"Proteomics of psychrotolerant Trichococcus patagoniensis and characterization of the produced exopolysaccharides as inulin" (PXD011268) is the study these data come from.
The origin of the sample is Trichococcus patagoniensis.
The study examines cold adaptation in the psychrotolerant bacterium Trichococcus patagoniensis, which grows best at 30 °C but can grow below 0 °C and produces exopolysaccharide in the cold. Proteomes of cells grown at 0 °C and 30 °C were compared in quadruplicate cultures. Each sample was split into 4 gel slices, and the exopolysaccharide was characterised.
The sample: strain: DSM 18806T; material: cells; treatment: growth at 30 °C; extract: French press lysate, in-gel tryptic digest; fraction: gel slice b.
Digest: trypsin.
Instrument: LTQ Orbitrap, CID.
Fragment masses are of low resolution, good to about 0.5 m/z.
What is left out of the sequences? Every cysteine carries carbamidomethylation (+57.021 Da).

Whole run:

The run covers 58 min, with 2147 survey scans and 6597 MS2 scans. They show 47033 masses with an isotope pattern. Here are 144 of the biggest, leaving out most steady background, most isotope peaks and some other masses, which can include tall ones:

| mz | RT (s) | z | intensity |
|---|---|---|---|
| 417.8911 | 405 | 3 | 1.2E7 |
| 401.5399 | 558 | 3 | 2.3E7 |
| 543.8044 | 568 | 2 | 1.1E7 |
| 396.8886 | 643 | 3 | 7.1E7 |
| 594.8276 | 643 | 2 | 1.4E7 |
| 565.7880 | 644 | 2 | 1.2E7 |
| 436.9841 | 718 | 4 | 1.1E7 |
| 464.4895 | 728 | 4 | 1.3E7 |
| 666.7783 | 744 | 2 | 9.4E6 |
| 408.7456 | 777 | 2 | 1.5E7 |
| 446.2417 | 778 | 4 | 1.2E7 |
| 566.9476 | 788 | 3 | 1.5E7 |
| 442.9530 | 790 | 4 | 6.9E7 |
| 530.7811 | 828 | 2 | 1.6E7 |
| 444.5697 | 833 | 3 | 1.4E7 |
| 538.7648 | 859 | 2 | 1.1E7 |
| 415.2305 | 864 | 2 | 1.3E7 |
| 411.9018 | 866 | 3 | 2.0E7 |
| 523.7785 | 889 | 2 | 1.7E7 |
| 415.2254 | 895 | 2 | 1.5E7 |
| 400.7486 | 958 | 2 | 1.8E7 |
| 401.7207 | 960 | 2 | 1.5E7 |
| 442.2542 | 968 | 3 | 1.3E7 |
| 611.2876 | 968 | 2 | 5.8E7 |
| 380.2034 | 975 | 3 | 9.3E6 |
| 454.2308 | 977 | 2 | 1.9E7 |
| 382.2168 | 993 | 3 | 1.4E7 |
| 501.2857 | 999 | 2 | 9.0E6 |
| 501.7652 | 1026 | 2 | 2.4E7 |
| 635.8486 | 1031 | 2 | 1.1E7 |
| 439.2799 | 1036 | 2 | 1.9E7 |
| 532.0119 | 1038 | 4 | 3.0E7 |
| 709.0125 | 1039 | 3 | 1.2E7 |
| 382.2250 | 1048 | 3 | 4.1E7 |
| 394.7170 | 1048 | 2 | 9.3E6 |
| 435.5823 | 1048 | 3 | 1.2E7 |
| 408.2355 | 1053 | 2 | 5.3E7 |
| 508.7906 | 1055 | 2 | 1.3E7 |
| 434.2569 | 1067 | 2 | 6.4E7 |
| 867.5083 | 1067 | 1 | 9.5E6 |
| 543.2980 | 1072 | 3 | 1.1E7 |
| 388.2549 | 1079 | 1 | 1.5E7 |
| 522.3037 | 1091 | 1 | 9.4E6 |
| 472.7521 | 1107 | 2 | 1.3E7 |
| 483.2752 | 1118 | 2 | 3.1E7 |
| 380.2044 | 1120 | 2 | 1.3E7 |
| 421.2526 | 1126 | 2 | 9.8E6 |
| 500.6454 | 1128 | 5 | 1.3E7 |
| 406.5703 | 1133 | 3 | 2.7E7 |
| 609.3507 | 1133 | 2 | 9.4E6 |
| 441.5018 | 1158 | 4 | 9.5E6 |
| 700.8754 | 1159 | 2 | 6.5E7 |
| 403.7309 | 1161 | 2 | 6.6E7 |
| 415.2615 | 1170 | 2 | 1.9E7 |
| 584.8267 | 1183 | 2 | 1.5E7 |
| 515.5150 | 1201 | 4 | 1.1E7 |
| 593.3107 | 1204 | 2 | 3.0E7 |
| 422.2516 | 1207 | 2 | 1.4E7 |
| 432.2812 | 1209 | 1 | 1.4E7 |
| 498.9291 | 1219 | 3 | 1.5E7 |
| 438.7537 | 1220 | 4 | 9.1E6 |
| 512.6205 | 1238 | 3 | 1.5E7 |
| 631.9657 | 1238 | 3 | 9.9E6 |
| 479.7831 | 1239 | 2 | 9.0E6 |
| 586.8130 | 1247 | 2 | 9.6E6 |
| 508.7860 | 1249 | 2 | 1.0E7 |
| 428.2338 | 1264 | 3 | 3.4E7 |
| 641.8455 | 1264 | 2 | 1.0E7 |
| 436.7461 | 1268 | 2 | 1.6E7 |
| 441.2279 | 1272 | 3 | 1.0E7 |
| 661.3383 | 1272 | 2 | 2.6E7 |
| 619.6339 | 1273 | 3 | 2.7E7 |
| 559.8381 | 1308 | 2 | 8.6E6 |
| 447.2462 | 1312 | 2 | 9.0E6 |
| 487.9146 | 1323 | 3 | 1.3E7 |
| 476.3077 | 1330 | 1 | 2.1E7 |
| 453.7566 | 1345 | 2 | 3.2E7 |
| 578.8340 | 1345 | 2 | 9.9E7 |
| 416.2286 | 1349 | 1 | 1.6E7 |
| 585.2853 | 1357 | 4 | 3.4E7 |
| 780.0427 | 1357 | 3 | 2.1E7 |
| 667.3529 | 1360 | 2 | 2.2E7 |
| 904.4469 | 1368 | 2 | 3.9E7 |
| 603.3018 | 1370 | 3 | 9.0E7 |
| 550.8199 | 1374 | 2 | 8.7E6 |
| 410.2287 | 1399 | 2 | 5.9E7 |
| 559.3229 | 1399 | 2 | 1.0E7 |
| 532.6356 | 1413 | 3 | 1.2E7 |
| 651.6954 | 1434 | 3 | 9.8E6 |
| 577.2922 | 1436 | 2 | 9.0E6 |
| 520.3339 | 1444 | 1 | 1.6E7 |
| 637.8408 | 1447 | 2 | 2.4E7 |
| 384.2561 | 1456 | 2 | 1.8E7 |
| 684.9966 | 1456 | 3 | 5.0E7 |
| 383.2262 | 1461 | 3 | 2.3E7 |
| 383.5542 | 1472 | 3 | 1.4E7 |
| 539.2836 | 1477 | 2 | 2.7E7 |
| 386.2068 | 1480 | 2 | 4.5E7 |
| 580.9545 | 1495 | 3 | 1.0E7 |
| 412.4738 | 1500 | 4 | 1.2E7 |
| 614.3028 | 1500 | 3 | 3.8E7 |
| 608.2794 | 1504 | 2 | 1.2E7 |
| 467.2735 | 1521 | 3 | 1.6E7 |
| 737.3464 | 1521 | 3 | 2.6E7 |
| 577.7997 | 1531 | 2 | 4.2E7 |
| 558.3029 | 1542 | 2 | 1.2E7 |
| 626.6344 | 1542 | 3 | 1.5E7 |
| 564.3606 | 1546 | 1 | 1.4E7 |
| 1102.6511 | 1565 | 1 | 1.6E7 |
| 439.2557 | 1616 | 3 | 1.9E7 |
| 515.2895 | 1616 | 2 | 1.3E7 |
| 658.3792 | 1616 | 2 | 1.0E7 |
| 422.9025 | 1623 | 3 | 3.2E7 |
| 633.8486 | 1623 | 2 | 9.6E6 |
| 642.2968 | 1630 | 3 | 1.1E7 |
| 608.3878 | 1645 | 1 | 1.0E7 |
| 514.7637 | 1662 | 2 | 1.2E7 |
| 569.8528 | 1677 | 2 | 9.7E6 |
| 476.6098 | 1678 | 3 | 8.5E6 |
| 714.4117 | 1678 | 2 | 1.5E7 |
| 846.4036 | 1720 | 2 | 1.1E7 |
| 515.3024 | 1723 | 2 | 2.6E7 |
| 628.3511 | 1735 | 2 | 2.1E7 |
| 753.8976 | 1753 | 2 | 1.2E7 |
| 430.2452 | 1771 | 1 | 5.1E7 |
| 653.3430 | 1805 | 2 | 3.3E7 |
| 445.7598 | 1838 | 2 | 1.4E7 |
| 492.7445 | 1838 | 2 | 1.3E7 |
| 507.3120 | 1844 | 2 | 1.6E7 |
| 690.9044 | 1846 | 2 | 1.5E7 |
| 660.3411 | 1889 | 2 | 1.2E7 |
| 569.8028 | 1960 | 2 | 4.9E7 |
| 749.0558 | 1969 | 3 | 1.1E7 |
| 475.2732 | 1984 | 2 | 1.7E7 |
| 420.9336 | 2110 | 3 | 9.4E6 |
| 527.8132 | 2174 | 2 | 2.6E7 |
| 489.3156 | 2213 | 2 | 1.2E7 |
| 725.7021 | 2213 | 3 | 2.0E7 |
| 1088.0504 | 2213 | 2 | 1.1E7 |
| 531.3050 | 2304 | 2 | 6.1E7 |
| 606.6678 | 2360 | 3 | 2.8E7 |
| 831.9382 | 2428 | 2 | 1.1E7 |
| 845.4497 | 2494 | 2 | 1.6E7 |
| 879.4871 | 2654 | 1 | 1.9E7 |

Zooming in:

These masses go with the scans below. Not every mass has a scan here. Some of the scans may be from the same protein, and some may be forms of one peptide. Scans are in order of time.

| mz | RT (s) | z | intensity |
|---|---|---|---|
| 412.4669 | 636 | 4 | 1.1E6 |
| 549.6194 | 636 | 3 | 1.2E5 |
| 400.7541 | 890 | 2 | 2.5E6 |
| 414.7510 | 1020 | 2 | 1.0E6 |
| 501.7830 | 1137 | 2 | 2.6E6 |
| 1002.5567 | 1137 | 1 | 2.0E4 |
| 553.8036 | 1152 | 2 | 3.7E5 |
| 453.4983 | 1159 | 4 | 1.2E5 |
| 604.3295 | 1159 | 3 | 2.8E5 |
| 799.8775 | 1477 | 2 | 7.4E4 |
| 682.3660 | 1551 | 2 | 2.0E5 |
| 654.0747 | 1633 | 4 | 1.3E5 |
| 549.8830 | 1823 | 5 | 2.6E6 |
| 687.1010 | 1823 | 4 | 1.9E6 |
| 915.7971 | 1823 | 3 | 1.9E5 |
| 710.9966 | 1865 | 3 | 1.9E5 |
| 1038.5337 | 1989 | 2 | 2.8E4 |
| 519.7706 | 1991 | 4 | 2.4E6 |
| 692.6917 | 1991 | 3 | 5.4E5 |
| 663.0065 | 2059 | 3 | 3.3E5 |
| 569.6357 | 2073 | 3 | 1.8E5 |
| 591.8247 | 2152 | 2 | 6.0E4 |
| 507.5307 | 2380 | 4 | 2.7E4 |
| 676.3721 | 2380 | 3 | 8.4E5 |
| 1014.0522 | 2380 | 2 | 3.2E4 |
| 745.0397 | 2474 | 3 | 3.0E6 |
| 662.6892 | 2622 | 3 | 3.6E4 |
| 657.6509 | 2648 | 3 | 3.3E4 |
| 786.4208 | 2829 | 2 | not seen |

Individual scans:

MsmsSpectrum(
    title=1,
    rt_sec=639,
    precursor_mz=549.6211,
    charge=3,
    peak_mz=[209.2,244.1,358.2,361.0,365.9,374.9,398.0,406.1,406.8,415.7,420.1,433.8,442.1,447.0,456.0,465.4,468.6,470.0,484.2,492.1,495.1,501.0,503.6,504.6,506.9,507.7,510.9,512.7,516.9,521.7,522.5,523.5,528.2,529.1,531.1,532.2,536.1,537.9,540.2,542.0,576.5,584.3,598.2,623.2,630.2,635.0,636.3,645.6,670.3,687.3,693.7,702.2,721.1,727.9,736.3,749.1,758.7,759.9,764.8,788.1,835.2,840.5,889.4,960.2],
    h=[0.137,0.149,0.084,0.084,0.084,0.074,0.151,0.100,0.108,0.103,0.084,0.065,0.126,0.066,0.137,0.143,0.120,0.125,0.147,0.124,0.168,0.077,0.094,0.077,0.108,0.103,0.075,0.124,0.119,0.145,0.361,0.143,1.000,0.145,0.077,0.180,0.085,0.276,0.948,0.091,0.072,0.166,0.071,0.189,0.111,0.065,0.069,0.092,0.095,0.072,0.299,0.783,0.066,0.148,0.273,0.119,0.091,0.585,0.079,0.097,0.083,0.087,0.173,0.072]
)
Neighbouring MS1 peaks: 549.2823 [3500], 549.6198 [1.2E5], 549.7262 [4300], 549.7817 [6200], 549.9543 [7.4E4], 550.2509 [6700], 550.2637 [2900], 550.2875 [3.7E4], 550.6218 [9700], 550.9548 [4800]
Top hit: KDHVANM[+15.9949]VLQHNPK (prob. 0.99)
Source protein: UDP-glucose 6-dehydrogenase (C8U37_10235, A0A2T5IQ34)
Fragment assignments: y3 358.2, y4 495.1, y5 623.2, y6 736.3, y7 835.2, y8^2 492.1, y10^2 584.3, y13^2 759.9, b7^2 406.8, b8^2 456.0, b9^2 512.7, b11^2 645.6, b11-H2O^2 636.3, y2 or b2 244.1, y12^2 or b12^2 702.2

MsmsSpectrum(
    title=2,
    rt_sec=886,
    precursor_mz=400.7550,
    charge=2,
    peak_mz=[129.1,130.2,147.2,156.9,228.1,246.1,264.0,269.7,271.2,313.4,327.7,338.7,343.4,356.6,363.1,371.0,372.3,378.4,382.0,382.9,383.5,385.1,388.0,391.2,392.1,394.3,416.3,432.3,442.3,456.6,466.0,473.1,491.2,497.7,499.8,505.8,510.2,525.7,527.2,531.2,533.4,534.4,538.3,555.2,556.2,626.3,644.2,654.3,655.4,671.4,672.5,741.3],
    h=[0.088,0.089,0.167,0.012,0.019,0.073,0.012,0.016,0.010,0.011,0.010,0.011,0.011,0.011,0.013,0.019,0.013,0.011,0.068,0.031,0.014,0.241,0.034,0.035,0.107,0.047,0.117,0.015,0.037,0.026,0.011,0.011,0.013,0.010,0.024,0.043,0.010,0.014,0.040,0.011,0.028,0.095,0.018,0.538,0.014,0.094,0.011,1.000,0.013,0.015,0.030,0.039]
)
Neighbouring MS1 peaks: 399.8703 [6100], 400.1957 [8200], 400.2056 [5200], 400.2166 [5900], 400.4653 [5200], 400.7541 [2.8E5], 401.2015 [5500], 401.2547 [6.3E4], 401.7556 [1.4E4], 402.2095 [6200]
Top hit: RIDGIVK (prob. 0.99)
Source protein: PepS aminopeptidase (C8U37_11095, A0A2T5IK37)
Fragment assignments: y1 147.2, y2 246.1, y4 416.3, b3 385.1, b4 442.3, b5 555.2, b6 654.3, y1-NH3 130.2, a5 527.2, a1 or y1-H2O 129.1, y6-H2O or a6 626.3, b5 iso1 556.2, b6 iso1 655.4

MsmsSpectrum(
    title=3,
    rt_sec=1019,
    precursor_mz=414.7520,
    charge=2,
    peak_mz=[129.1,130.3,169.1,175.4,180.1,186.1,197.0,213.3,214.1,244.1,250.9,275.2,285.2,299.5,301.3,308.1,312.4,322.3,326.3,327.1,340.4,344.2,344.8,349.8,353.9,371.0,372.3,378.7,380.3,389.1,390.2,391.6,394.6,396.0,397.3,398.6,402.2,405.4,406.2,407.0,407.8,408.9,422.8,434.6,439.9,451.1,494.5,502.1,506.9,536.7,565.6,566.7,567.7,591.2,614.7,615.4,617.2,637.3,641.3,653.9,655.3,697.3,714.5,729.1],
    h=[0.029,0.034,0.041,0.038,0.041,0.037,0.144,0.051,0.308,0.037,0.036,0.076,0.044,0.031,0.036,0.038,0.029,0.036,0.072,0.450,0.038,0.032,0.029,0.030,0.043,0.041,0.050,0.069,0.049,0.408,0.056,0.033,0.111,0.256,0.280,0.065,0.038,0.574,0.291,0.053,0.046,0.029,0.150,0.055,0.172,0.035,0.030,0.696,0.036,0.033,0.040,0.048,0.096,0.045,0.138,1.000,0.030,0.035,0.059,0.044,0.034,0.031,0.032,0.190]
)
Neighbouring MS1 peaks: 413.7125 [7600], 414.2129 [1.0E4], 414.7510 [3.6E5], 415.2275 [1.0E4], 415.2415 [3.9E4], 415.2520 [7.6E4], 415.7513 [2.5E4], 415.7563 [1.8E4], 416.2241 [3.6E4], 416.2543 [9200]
Top hit: VNLINQK (prob. 0.98)
Source protein: UDP-glucose 6-dehydrogenase (C8U37_10235, A0A2T5IQ34)
Fragment assignments: y2 275.2, y3 389.1, y4 502.1, y5 615.4, y6 729.1, b2 214.1, b3 327.1, y1-H2O 129.1, b2-NH3 197.0, a2 186.1, precursor-H2O^2 405.4, y3 iso1 390.2

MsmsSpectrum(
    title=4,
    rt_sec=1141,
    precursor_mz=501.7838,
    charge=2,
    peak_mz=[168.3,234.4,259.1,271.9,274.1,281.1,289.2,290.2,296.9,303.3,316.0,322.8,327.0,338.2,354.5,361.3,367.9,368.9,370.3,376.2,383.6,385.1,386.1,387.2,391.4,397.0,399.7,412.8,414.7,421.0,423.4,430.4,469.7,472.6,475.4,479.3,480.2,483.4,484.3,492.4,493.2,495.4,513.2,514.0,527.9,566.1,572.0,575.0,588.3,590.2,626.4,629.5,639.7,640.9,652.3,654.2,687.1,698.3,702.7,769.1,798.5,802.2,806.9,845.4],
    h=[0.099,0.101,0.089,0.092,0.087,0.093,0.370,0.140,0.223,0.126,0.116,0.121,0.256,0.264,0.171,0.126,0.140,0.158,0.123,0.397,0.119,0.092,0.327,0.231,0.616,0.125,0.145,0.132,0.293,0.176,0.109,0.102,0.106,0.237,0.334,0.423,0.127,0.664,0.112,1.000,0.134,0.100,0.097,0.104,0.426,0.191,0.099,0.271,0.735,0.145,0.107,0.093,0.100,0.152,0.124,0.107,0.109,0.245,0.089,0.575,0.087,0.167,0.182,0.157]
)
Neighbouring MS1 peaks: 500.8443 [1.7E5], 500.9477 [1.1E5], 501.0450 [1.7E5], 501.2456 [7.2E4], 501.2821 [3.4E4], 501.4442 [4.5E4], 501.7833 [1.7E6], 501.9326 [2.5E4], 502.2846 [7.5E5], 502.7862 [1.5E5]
Top hit: ISDVIVSNR (prob. 0.99)
Source protein: UDP-glucose 6-dehydrogenase (C8U37_10235, A0A2T5IQ34)
Fragment assignments: y2 289.2, y3 376.2, y4 475.4, y5 588.3, b3 316.0, precursor-H2O^2 492.4

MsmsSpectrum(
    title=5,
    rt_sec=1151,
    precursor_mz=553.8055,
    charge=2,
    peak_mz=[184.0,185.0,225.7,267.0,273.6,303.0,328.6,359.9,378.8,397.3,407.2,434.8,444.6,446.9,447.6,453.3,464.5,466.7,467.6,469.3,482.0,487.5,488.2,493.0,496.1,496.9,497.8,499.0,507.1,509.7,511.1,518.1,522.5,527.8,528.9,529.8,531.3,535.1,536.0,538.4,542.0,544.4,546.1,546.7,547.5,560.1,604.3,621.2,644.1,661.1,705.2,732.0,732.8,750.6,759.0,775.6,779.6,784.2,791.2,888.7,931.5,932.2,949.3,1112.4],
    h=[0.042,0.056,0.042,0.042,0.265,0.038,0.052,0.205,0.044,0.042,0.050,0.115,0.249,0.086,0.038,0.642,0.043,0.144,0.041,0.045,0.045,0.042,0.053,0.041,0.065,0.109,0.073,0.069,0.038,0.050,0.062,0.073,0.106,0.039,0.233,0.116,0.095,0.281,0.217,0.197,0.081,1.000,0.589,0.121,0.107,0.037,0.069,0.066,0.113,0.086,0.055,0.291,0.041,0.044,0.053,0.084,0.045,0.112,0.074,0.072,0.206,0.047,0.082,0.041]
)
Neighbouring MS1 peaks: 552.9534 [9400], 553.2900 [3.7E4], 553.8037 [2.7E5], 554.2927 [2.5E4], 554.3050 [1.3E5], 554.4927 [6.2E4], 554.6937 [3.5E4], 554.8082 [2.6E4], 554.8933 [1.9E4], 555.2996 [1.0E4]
Top hit: SSSIQGIMKR (prob. 0.95)
Source protein: UDP-glucose 6-dehydrogenase (C8U37_10235, A0A2T5IQ34)
Fragment assignments: y5 604.3, b6 560.1, y8^2 or b9^2 466.7, precursor-H2O^2 544.4

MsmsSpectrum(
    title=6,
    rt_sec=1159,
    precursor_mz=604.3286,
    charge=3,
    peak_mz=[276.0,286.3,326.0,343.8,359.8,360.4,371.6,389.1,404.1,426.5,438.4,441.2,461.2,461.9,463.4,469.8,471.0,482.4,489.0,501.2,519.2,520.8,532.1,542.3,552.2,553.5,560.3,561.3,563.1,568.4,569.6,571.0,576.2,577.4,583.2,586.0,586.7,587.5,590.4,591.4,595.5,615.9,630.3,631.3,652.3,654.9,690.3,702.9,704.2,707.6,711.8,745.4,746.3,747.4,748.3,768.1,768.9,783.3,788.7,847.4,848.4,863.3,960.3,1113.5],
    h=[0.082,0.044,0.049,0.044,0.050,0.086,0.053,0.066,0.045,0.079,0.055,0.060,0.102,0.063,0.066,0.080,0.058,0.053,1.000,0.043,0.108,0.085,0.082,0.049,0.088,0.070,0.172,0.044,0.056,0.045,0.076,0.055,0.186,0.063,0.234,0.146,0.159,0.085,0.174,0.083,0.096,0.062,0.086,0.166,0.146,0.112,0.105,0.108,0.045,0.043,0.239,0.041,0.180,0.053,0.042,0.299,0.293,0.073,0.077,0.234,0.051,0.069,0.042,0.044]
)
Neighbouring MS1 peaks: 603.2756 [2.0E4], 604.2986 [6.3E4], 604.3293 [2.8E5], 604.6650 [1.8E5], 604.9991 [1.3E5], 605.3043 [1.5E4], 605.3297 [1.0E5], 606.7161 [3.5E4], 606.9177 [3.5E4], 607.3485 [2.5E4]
Top hit: M[+15.9949]KLYKGNITDAGVVSAK (prob. 0.99)
Source protein: Argininosuccinate synthase (argG, A0A2T5IMJ8)
Fragment assignments: y6 560.3, y7 631.3, y8 746.3, y9 847.4, y13^2 630.3, y14^2 711.8, y15^2 768.9, b2 276.0, b3 389.1, b4 552.2, b12^2 654.9, b15^3 532.1, y6-H2O 542.3, y14-H2O^2 702.9, a5 652.3, y6 iso1 561.3, y8 iso1 747.4, y9 iso1 848.4

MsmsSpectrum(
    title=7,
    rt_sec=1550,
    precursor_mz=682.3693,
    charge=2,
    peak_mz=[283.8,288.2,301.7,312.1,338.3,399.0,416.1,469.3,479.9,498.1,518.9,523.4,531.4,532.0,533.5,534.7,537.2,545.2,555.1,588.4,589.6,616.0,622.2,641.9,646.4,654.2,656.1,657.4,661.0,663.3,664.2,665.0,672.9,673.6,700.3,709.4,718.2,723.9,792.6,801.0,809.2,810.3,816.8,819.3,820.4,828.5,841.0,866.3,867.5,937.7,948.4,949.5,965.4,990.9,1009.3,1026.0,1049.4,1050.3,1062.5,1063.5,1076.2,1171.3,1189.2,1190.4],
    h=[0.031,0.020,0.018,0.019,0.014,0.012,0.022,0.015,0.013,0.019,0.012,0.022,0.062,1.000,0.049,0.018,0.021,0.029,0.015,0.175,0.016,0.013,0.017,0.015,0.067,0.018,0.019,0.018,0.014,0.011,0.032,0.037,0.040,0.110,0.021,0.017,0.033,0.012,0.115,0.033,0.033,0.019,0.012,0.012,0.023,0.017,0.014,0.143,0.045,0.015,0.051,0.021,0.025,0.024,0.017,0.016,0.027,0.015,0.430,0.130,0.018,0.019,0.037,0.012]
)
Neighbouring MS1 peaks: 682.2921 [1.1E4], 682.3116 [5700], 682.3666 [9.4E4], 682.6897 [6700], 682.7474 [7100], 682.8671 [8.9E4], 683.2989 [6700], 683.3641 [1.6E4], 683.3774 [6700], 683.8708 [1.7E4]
Top hit: STIPVGYTEQIR (prob. 0.99)
Source protein: UDP-glucose 6-dehydrogenase (C8U37_10235, A0A2T5IQ34)
Fragment assignments: y3 416.1, y4 545.2, y5 646.4, y6 809.2, y7 866.3, y8 965.4, y9 1062.5, y9^2 532.0, y10^2 588.4, b7 718.2, b6-H2O 537.2, b7-H2O 700.3, precursor-H2O^2 673.6, y6 iso1 810.3, y9 iso1 1063.5

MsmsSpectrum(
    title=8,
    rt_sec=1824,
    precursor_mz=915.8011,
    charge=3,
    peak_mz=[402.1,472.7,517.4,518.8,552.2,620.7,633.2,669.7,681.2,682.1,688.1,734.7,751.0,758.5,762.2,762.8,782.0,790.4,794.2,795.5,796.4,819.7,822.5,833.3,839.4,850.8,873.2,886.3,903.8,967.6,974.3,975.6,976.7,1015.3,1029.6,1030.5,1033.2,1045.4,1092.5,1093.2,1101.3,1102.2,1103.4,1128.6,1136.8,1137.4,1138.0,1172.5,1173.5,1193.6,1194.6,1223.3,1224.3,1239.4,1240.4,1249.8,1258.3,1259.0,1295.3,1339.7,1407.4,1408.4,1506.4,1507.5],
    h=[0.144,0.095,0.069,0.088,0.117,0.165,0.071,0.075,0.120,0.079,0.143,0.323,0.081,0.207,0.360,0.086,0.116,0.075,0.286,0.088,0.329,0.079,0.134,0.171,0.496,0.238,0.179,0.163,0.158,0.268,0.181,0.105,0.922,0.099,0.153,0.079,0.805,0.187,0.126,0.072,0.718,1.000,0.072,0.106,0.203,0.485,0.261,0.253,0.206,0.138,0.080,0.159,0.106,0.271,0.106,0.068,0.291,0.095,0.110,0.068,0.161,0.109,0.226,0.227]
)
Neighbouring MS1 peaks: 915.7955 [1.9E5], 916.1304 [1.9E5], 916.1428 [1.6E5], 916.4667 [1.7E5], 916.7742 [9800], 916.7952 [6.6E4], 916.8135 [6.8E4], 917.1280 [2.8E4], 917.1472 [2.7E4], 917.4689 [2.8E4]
Top hit: MVEIAHLENADAIVHGATGKGNDQVR (prob. 0.99)
Source protein: Argininosuccinate synthase (argG, A0A2T5IMJ8)
Fragment assignments: y3 402.1, y6 688.1, y8 873.2, y9 974.3, y10 1045.4, y11 1102.2, y12 1239.4, y13^2 669.7, y15^2 762.2, y16^2 819.7, y19^2 976.7, y20^2 1033.2, y21^2 1101.3, y21^3 734.7, y22^2 1137.4, y22^3 758.5, y23^2 1193.6, y24^2 1258.3, b6 681.2, b7 794.2, b11 1223.3, b13 1407.4, b15^2 822.5, b16^2 850.8, b17^2 886.3, b20^2 1029.6, b23^2 1172.5, b23^3 782.0, y21-H2O^2 1092.5, y11 iso1 1103.4, b11 iso1 1224.3, y12 iso1 1240.4, b13 iso1 1408.4

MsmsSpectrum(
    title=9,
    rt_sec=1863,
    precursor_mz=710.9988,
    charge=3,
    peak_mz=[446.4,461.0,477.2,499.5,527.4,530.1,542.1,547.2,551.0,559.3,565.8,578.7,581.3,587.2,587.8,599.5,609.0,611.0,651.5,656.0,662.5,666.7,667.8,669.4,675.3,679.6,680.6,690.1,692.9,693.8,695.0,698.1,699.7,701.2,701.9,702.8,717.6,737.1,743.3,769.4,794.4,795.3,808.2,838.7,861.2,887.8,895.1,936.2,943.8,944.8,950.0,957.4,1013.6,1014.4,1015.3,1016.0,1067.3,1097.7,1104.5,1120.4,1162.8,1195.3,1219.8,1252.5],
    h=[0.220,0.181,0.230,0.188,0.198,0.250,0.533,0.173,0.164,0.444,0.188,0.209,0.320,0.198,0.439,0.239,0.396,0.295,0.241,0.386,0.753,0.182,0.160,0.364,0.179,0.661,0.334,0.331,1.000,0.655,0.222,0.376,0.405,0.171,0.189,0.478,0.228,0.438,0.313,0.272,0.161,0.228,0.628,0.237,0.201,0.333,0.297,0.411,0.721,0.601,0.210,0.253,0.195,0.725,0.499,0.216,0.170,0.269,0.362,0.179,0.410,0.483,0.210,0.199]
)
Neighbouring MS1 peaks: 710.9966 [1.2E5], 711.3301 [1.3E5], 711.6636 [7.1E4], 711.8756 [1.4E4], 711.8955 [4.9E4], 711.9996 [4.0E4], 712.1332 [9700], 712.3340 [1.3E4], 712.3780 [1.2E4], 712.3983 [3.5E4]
Top hit: IGSHYNNPSFGYGGYCLPK (prob. 0.99)
Source protein: UDP-glucose 6-dehydrogenase (C8U37_10235, A0A2T5IQ34)
Fragment assignments: y6 737.1, y7 794.4, y8 957.4, y9 1014.4, y10^2 581.3, b10^2 559.3, b11^2 587.8, b12^2 669.4, b13^2 698.1, b15^2 808.2, b16^2 887.8, b11-H2O^2 578.7, y9 iso1 1015.3

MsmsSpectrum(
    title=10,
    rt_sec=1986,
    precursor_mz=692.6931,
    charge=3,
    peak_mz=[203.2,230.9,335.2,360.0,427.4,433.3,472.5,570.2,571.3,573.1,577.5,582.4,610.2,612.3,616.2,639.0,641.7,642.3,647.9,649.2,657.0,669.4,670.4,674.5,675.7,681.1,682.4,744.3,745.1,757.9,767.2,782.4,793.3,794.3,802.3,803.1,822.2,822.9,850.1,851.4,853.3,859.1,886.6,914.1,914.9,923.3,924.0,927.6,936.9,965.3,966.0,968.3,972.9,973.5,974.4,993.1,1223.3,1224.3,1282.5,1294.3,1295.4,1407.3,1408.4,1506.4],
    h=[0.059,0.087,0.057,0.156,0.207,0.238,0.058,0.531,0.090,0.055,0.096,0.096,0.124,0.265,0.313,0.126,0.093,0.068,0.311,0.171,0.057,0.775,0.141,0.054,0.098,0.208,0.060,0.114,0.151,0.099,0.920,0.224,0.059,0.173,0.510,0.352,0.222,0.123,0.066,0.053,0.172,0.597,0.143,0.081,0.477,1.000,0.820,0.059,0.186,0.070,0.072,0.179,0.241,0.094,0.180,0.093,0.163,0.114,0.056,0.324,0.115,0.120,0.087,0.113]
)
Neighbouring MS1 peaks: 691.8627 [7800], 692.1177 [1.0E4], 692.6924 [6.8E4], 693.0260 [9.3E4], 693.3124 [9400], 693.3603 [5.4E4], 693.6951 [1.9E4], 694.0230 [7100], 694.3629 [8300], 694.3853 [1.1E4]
Relative to scan 8, the neutral mass is about 669.32 Da lighter. The peaks in common include scan 8's b6, b7, b11, b13, b15^2 and b17^2. Shifted by that mass, divided by the ion's charge: that scan's y11 to 433.3 (y5 here), y12 to 570.2 (y6 here), y13^2 to 335.2 (y7^2 here), y15^2 to 427.4 (y9^2 here), y19^2 to 641.7 (y13^2 here).
Top hit: MVEIAHLENADAIVHGATGK (prob. 0.99)
Source protein: Argininosuccinate synthase (argG, A0A2T5IMJ8)
Fragment assignments: y5 433.3, y6 570.2, y7 669.4, y7^2 335.2, y8 782.4, y9 853.3, y9^2 427.4, y10 968.3, y12^2 577.5, y13 1282.5, y13^2 641.7, y15^2 767.2, y16^2 802.3, y17^2 859.1, y17^3 573.1, y18^3 616.2, y19^2 972.9, b2 230.9, b3 360.0, b6 681.1, b7 794.3, b11 1223.3, b11^2 612.3, b12 1294.3, b12^2 647.9, b13 1407.3, b14 1506.4, b15^2 822.2, b16^2 851.4, b17^2 886.6, b18^2 936.9, b19^2 965.3, y15-H2O^2 757.9, y16-H2O^2 793.3, a2 203.2, b14-H2O^2 or b14-NH3^2 745.1, b8 or y18^2 923.3, y6 iso1 571.3, y7 iso1 670.4, b11 iso1 1224.3, b12 iso1 1295.4, b13 iso1 1408.4

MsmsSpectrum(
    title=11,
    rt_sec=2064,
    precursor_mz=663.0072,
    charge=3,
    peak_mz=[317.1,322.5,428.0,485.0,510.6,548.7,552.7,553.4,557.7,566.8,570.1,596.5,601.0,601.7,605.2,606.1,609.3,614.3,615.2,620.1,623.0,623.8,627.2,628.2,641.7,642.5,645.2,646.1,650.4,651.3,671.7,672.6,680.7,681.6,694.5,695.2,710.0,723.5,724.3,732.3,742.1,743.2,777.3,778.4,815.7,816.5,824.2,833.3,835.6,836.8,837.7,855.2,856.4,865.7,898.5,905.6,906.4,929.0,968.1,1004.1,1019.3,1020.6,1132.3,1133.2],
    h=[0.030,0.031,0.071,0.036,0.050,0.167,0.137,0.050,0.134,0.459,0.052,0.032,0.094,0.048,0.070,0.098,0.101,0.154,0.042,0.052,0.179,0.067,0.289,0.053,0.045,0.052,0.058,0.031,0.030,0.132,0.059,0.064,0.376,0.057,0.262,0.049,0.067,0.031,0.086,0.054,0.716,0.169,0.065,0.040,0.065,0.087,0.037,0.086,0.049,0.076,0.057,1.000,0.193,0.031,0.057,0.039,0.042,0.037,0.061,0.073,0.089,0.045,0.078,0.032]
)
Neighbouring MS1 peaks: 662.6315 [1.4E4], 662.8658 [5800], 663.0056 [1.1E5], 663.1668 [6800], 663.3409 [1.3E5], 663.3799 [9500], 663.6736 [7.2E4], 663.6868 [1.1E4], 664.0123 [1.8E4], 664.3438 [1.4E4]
Top hit: STKPLSYAGNIIDGM[+15.9949]TFR (prob. 0.99)
Source protein: PepS aminopeptidase (C8U37_11095, A0A2T5IK37)
Fragment assignments: y5 627.2, y6 742.1, y7 855.2, y11^2 606.1, b3 317.1, b6 614.3, b7 777.3, b10 1019.3, b11 1132.3, b11^2 566.8, b12^2 623.0, b13^2 680.7, b16^2 833.3, b11-H2O^2 557.7, b6 iso1 615.2, y5 iso1 628.2, y6 iso1 743.2, b7 iso1 778.4, y7 iso1 856.4, b11 iso1 1133.2

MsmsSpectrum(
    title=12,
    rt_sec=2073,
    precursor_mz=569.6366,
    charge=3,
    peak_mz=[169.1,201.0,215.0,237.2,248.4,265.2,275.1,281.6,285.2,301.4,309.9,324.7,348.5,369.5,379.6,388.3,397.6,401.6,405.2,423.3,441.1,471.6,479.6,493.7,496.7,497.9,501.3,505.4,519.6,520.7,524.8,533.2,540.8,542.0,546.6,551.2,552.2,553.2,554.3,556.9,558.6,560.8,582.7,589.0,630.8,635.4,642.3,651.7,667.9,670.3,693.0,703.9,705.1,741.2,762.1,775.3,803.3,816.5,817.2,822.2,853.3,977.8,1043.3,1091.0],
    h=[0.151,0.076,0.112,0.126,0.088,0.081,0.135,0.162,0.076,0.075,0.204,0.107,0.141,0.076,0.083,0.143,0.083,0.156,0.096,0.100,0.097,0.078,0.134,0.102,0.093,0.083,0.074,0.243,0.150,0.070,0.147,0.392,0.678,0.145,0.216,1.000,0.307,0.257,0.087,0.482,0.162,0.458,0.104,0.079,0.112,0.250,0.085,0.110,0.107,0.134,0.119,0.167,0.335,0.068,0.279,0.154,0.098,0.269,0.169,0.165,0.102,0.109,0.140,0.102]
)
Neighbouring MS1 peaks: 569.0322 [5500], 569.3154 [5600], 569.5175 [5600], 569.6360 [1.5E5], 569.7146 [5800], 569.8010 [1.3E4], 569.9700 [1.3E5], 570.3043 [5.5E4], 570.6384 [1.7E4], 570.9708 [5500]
Top hit: SPIADKEIEEYLATK (prob. 0.40)
Source protein: UDP-glucose 6-dehydrogenase (C8U37_10235, A0A2T5IQ34), if the peptide is right
Fragment assignments: y7 853.3, y11^2 670.3, y12^2 705.1, y13^2 762.1, y14^3 540.8, b7 741.2, b10^2 556.9, y3-H2O 301.4

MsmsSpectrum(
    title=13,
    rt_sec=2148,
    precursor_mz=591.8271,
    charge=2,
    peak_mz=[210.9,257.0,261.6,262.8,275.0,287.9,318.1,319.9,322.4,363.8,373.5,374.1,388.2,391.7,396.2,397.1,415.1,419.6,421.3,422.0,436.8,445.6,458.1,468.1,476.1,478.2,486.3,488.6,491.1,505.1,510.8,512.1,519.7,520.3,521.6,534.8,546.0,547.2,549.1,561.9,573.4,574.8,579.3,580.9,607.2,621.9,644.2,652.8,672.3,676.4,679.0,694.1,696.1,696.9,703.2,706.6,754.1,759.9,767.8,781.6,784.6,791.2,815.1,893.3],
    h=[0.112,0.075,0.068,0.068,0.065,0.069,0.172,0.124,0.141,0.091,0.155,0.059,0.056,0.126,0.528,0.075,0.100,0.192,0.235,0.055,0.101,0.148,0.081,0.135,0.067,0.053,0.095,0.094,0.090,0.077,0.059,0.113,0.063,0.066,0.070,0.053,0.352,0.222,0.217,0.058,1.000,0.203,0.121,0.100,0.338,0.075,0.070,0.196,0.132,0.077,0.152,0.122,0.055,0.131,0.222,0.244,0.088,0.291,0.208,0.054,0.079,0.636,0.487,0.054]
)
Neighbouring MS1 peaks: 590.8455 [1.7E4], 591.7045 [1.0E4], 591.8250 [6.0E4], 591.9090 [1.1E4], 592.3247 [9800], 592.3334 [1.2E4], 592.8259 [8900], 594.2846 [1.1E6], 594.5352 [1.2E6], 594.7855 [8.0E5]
Top hit: EYVPLLAYSK (prob. 0.85)
Source protein: Phosphopentomutase (deoB, A0A2T5ILM8)
Fragment assignments: y4 468.1, y6 694.1, y7 791.2, y7^2 396.2, y8^2 445.6, b2-H2O 275.0, b3-H2O 374.1, a3 363.8

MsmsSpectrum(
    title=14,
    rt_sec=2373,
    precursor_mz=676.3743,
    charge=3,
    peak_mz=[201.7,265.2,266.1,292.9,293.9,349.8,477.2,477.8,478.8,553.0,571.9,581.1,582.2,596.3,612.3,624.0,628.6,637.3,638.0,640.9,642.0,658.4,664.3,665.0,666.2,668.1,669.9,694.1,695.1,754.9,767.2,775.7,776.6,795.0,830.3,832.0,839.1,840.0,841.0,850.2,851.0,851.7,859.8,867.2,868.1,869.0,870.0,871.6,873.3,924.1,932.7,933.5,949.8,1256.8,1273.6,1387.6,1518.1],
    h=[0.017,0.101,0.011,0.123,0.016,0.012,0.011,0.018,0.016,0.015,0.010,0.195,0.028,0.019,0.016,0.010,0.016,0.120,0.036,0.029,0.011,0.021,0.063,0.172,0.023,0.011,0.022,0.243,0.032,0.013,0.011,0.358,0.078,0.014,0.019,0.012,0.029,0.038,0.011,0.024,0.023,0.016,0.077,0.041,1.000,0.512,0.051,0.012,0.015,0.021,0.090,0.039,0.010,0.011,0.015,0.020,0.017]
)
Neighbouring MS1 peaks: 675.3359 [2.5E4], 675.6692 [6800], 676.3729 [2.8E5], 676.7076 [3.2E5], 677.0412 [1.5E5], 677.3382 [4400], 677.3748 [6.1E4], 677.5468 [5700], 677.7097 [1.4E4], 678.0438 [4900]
Top hit: YEGQYLLGTSFARPIIAK (prob. 0.90)
Source protein: Argininosuccinate synthase (argG, A0A2T5IMJ8)
Fragment assignments: y11^2 581.1, y12 1273.6, y12^2 637.3, y13^2 694.1, y14^2 775.7, y16^2 868.1, y17^2 932.7, b2 292.9, b5 640.9, b7 867.2, b7-NH3 850.2, a2 265.2, b5 iso1 642.0

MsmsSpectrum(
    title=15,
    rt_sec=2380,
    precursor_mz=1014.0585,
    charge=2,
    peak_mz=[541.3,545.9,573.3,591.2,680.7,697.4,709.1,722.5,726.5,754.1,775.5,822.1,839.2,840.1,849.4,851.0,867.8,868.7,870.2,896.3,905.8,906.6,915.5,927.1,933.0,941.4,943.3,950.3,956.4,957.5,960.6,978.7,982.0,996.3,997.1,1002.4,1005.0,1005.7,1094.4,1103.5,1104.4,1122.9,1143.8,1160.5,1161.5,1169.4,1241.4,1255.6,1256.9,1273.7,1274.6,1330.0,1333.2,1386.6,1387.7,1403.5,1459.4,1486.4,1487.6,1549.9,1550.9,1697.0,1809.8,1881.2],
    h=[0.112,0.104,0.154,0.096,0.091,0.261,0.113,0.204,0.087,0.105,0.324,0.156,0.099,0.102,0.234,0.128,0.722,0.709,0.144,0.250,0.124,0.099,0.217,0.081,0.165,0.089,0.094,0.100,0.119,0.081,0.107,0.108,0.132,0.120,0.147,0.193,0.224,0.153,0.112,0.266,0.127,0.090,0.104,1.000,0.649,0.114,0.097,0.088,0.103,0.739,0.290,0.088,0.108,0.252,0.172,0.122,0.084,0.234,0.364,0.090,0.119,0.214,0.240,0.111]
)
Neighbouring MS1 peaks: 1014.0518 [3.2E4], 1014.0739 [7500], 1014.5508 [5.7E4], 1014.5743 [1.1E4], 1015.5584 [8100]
The same neutral mass as scan 14, in a different charge state and at about the same time. The peaks in common include that scan's y12, y14^2 and y16^2.
Top hit: YEGQYLLGTSFARPIIAK (prob. 0.99)
Source protein: Argininosuccinate synthase (argG, A0A2T5IMJ8)
Fragment assignments: y5 541.3, y6 697.4, y8 915.5, y9 1002.4, y10 1103.5, y11 1160.5, y12 1273.7, y13 1386.6, y14 1549.9, y14^2 775.5, y16^2 867.8, b6 754.1, b16 1809.8, y12-H2O 1255.6, b7-H2O 849.4, b10-H2O 1094.4, b11-H2O 1241.4, a8 896.3, a7 or y15^2 839.2, precursor-H2O^2 1005.0, y10 iso1 1104.4, y11 iso1 1161.5, y12 iso1 1274.6, y13 iso1 1387.7

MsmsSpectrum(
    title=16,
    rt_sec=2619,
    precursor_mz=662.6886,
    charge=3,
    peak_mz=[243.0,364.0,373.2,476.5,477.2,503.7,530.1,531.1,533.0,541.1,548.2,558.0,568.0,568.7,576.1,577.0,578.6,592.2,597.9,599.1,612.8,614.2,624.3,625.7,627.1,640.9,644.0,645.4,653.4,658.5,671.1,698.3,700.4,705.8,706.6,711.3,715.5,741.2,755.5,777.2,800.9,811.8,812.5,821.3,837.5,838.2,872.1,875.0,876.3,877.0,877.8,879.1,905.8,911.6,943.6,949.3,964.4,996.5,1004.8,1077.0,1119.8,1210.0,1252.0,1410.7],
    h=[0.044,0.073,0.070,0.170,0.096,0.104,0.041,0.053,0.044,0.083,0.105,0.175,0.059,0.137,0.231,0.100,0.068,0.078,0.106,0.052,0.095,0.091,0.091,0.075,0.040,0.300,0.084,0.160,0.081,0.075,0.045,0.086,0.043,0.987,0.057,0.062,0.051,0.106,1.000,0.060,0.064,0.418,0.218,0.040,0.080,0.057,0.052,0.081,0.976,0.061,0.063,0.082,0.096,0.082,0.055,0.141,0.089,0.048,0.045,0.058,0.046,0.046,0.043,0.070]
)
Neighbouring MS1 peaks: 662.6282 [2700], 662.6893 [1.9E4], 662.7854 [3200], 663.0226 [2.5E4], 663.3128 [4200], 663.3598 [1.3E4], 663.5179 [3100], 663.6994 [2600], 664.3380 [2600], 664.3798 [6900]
Top hit: YAELVYNGLWYTPLRK (prob. 0.99)
Source protein: Argininosuccinate synthase (argG, A0A2T5IMJ8)
Fragment assignments: y5 614.2, y10^2 624.3, y11 1410.7, y11^2 705.8, y12^2 755.5, y13^2 811.8, y14^2 876.3, b3 364.0, b4 477.2, b5 576.1, a5 548.2, b5-H2O or y9-H2O^2 558.0, b5 iso1 577.0

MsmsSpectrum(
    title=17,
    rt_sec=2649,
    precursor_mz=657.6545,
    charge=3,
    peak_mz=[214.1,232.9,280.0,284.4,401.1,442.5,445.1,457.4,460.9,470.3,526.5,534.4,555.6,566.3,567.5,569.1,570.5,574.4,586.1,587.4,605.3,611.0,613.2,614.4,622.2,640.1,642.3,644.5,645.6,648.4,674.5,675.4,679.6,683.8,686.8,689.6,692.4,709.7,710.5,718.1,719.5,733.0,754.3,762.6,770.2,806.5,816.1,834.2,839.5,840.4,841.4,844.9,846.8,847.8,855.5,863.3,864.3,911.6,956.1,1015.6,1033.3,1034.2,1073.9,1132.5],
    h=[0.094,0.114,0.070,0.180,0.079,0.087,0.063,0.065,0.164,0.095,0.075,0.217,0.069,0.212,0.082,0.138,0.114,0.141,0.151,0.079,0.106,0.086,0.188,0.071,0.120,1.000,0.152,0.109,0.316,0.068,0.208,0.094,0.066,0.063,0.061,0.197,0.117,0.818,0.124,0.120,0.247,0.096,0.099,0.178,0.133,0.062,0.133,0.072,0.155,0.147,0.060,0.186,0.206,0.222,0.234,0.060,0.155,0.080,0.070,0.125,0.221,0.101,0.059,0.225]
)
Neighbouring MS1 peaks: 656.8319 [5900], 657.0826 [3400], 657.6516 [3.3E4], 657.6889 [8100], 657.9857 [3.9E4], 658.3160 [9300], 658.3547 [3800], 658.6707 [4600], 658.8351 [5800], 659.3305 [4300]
Top hit: FIANMPTEEVFSAPDFR (prob. 0.90)
Source protein: PepS aminopeptidase (C8U37_11095, A0A2T5IK37)
Fragment assignments: y5 605.3, y6 692.4, y7 839.5, b6 674.5, b10 1132.5, b11^2 640.1, b12^2 683.8, b13^2 719.5, b9-H2O 1015.6, y4 or y9^2 534.4, b6 iso1 675.4

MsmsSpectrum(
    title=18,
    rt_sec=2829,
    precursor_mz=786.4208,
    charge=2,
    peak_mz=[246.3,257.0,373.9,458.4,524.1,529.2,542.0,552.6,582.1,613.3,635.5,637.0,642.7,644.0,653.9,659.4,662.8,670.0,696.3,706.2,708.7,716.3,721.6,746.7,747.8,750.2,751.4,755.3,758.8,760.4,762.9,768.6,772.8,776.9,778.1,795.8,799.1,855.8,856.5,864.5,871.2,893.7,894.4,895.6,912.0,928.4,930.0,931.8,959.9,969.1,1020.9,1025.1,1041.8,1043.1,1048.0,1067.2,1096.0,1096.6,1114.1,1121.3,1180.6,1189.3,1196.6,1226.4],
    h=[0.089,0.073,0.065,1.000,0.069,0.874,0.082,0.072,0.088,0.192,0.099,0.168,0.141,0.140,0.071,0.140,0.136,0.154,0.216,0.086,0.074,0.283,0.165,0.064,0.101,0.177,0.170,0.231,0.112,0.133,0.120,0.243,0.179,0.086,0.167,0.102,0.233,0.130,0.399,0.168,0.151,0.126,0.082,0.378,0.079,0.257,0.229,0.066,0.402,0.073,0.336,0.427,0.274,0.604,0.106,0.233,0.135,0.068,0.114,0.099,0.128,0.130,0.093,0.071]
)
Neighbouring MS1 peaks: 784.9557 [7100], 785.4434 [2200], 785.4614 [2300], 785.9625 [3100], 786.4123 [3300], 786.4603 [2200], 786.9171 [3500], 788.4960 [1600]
Top hit: EFDPNITIIAPWR (prob. 0.99)
Source protein: Argininosuccinate synthase (argG, A0A2T5IMJ8)
Fragment assignments: y3 458.4, y4 529.2, y6 755.3, y7 856.5, y10 1180.6, b6 716.3, b3-H2O 373.9, b10-H2O 1096.6

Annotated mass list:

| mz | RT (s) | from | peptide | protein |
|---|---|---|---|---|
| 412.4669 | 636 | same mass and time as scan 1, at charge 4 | KDHVANM[+15.9949]VLQHNPK | UDP-glucose 6-dehydrogenase (A0A2T5IQ34) |
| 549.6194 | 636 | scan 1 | KDHVANM[+15.9949]VLQHNPK | UDP-glucose 6-dehydrogenase (A0A2T5IQ34) |
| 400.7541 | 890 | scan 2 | RIDGIVK | PepS aminopeptidase (A0A2T5IK37) |
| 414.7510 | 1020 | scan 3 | VNLINQK | UDP-glucose 6-dehydrogenase (A0A2T5IQ34) |
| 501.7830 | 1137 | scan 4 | ISDVIVSNR | UDP-glucose 6-dehydrogenase (A0A2T5IQ34) |
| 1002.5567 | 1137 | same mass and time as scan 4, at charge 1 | ISDVIVSNR | UDP-glucose 6-dehydrogenase (A0A2T5IQ34) |
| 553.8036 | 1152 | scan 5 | SSSIQGIMKR | UDP-glucose 6-dehydrogenase (A0A2T5IQ34) |
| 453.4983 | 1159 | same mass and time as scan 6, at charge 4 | M[+15.9949]KLYKGNITDAGVVSAK | argG |
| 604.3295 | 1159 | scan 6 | M[+15.9949]KLYKGNITDAGVVSAK | argG |
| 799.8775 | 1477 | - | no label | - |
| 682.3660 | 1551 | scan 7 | STIPVGYTEQIR | UDP-glucose 6-dehydrogenase (A0A2T5IQ34) |
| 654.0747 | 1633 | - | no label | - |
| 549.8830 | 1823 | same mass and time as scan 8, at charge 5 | MVEIAHLENADAIVHGATGKGNDQVR | argG |
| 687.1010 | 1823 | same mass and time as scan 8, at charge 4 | MVEIAHLENADAIVHGATGKGNDQVR | argG |
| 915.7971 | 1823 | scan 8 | MVEIAHLENADAIVHGATGKGNDQVR | argG |
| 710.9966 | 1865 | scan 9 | IGSHYNNPSFGYGGYCLPK | UDP-glucose 6-dehydrogenase (A0A2T5IQ34) |
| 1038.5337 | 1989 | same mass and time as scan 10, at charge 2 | MVEIAHLENADAIVHGATGK | argG |
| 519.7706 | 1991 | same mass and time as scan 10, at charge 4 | MVEIAHLENADAIVHGATGK | argG |
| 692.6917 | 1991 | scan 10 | MVEIAHLENADAIVHGATGK | argG |
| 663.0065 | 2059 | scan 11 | STKPLSYAGNIIDGM[+15.9949]TFR | PepS aminopeptidase (A0A2T5IK37) |
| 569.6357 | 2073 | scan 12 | SPIADKEIEEYLATK (only a guess) | UDP-glucose 6-dehydrogenase (A0A2T5IQ34), if the peptide is right |
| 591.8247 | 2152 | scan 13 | EYVPLLAYSK | deoB |
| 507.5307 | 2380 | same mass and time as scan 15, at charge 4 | YEGQYLLGTSFARPIIAK | argG |
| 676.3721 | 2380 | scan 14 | YEGQYLLGTSFARPIIAK | argG |
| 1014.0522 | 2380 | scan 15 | YEGQYLLGTSFARPIIAK | argG |
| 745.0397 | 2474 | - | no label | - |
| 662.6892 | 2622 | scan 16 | YAELVYNGLWYTPLRK | argG |
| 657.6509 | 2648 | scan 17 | FIANMPTEEVFSAPDFR | PepS aminopeptidase (A0A2T5IK37) |
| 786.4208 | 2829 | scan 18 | EFDPNITIIAPWR | argG |

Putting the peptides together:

- Scans 1, 3, 4, 5, 7 and 9: 6 peptides of UDP-glucose 6-dehydrogenase (C8U37_10235, A0A2T5IQ34). These scans cover residues 36-42, 118-129, 239-257, 285-298, 316-325 and 360-368 of its 389 residues. Scan 12 may belong here too.
- Scans 2, 11 and 17: 3 peptides of PepS aminopeptidase (C8U37_11095, A0A2T5IK37). These scans cover residues 246-287 of its 414 residues.
- Scans 6, 8, 10, 14, 15, 16 and 18: 6 peptides of Argininosuccinate synthase (argG, A0A2T5IMJ8). These scans cover residues 88-105, 107-132, 139-151, 314-329 and 348-364 of its 419 residues.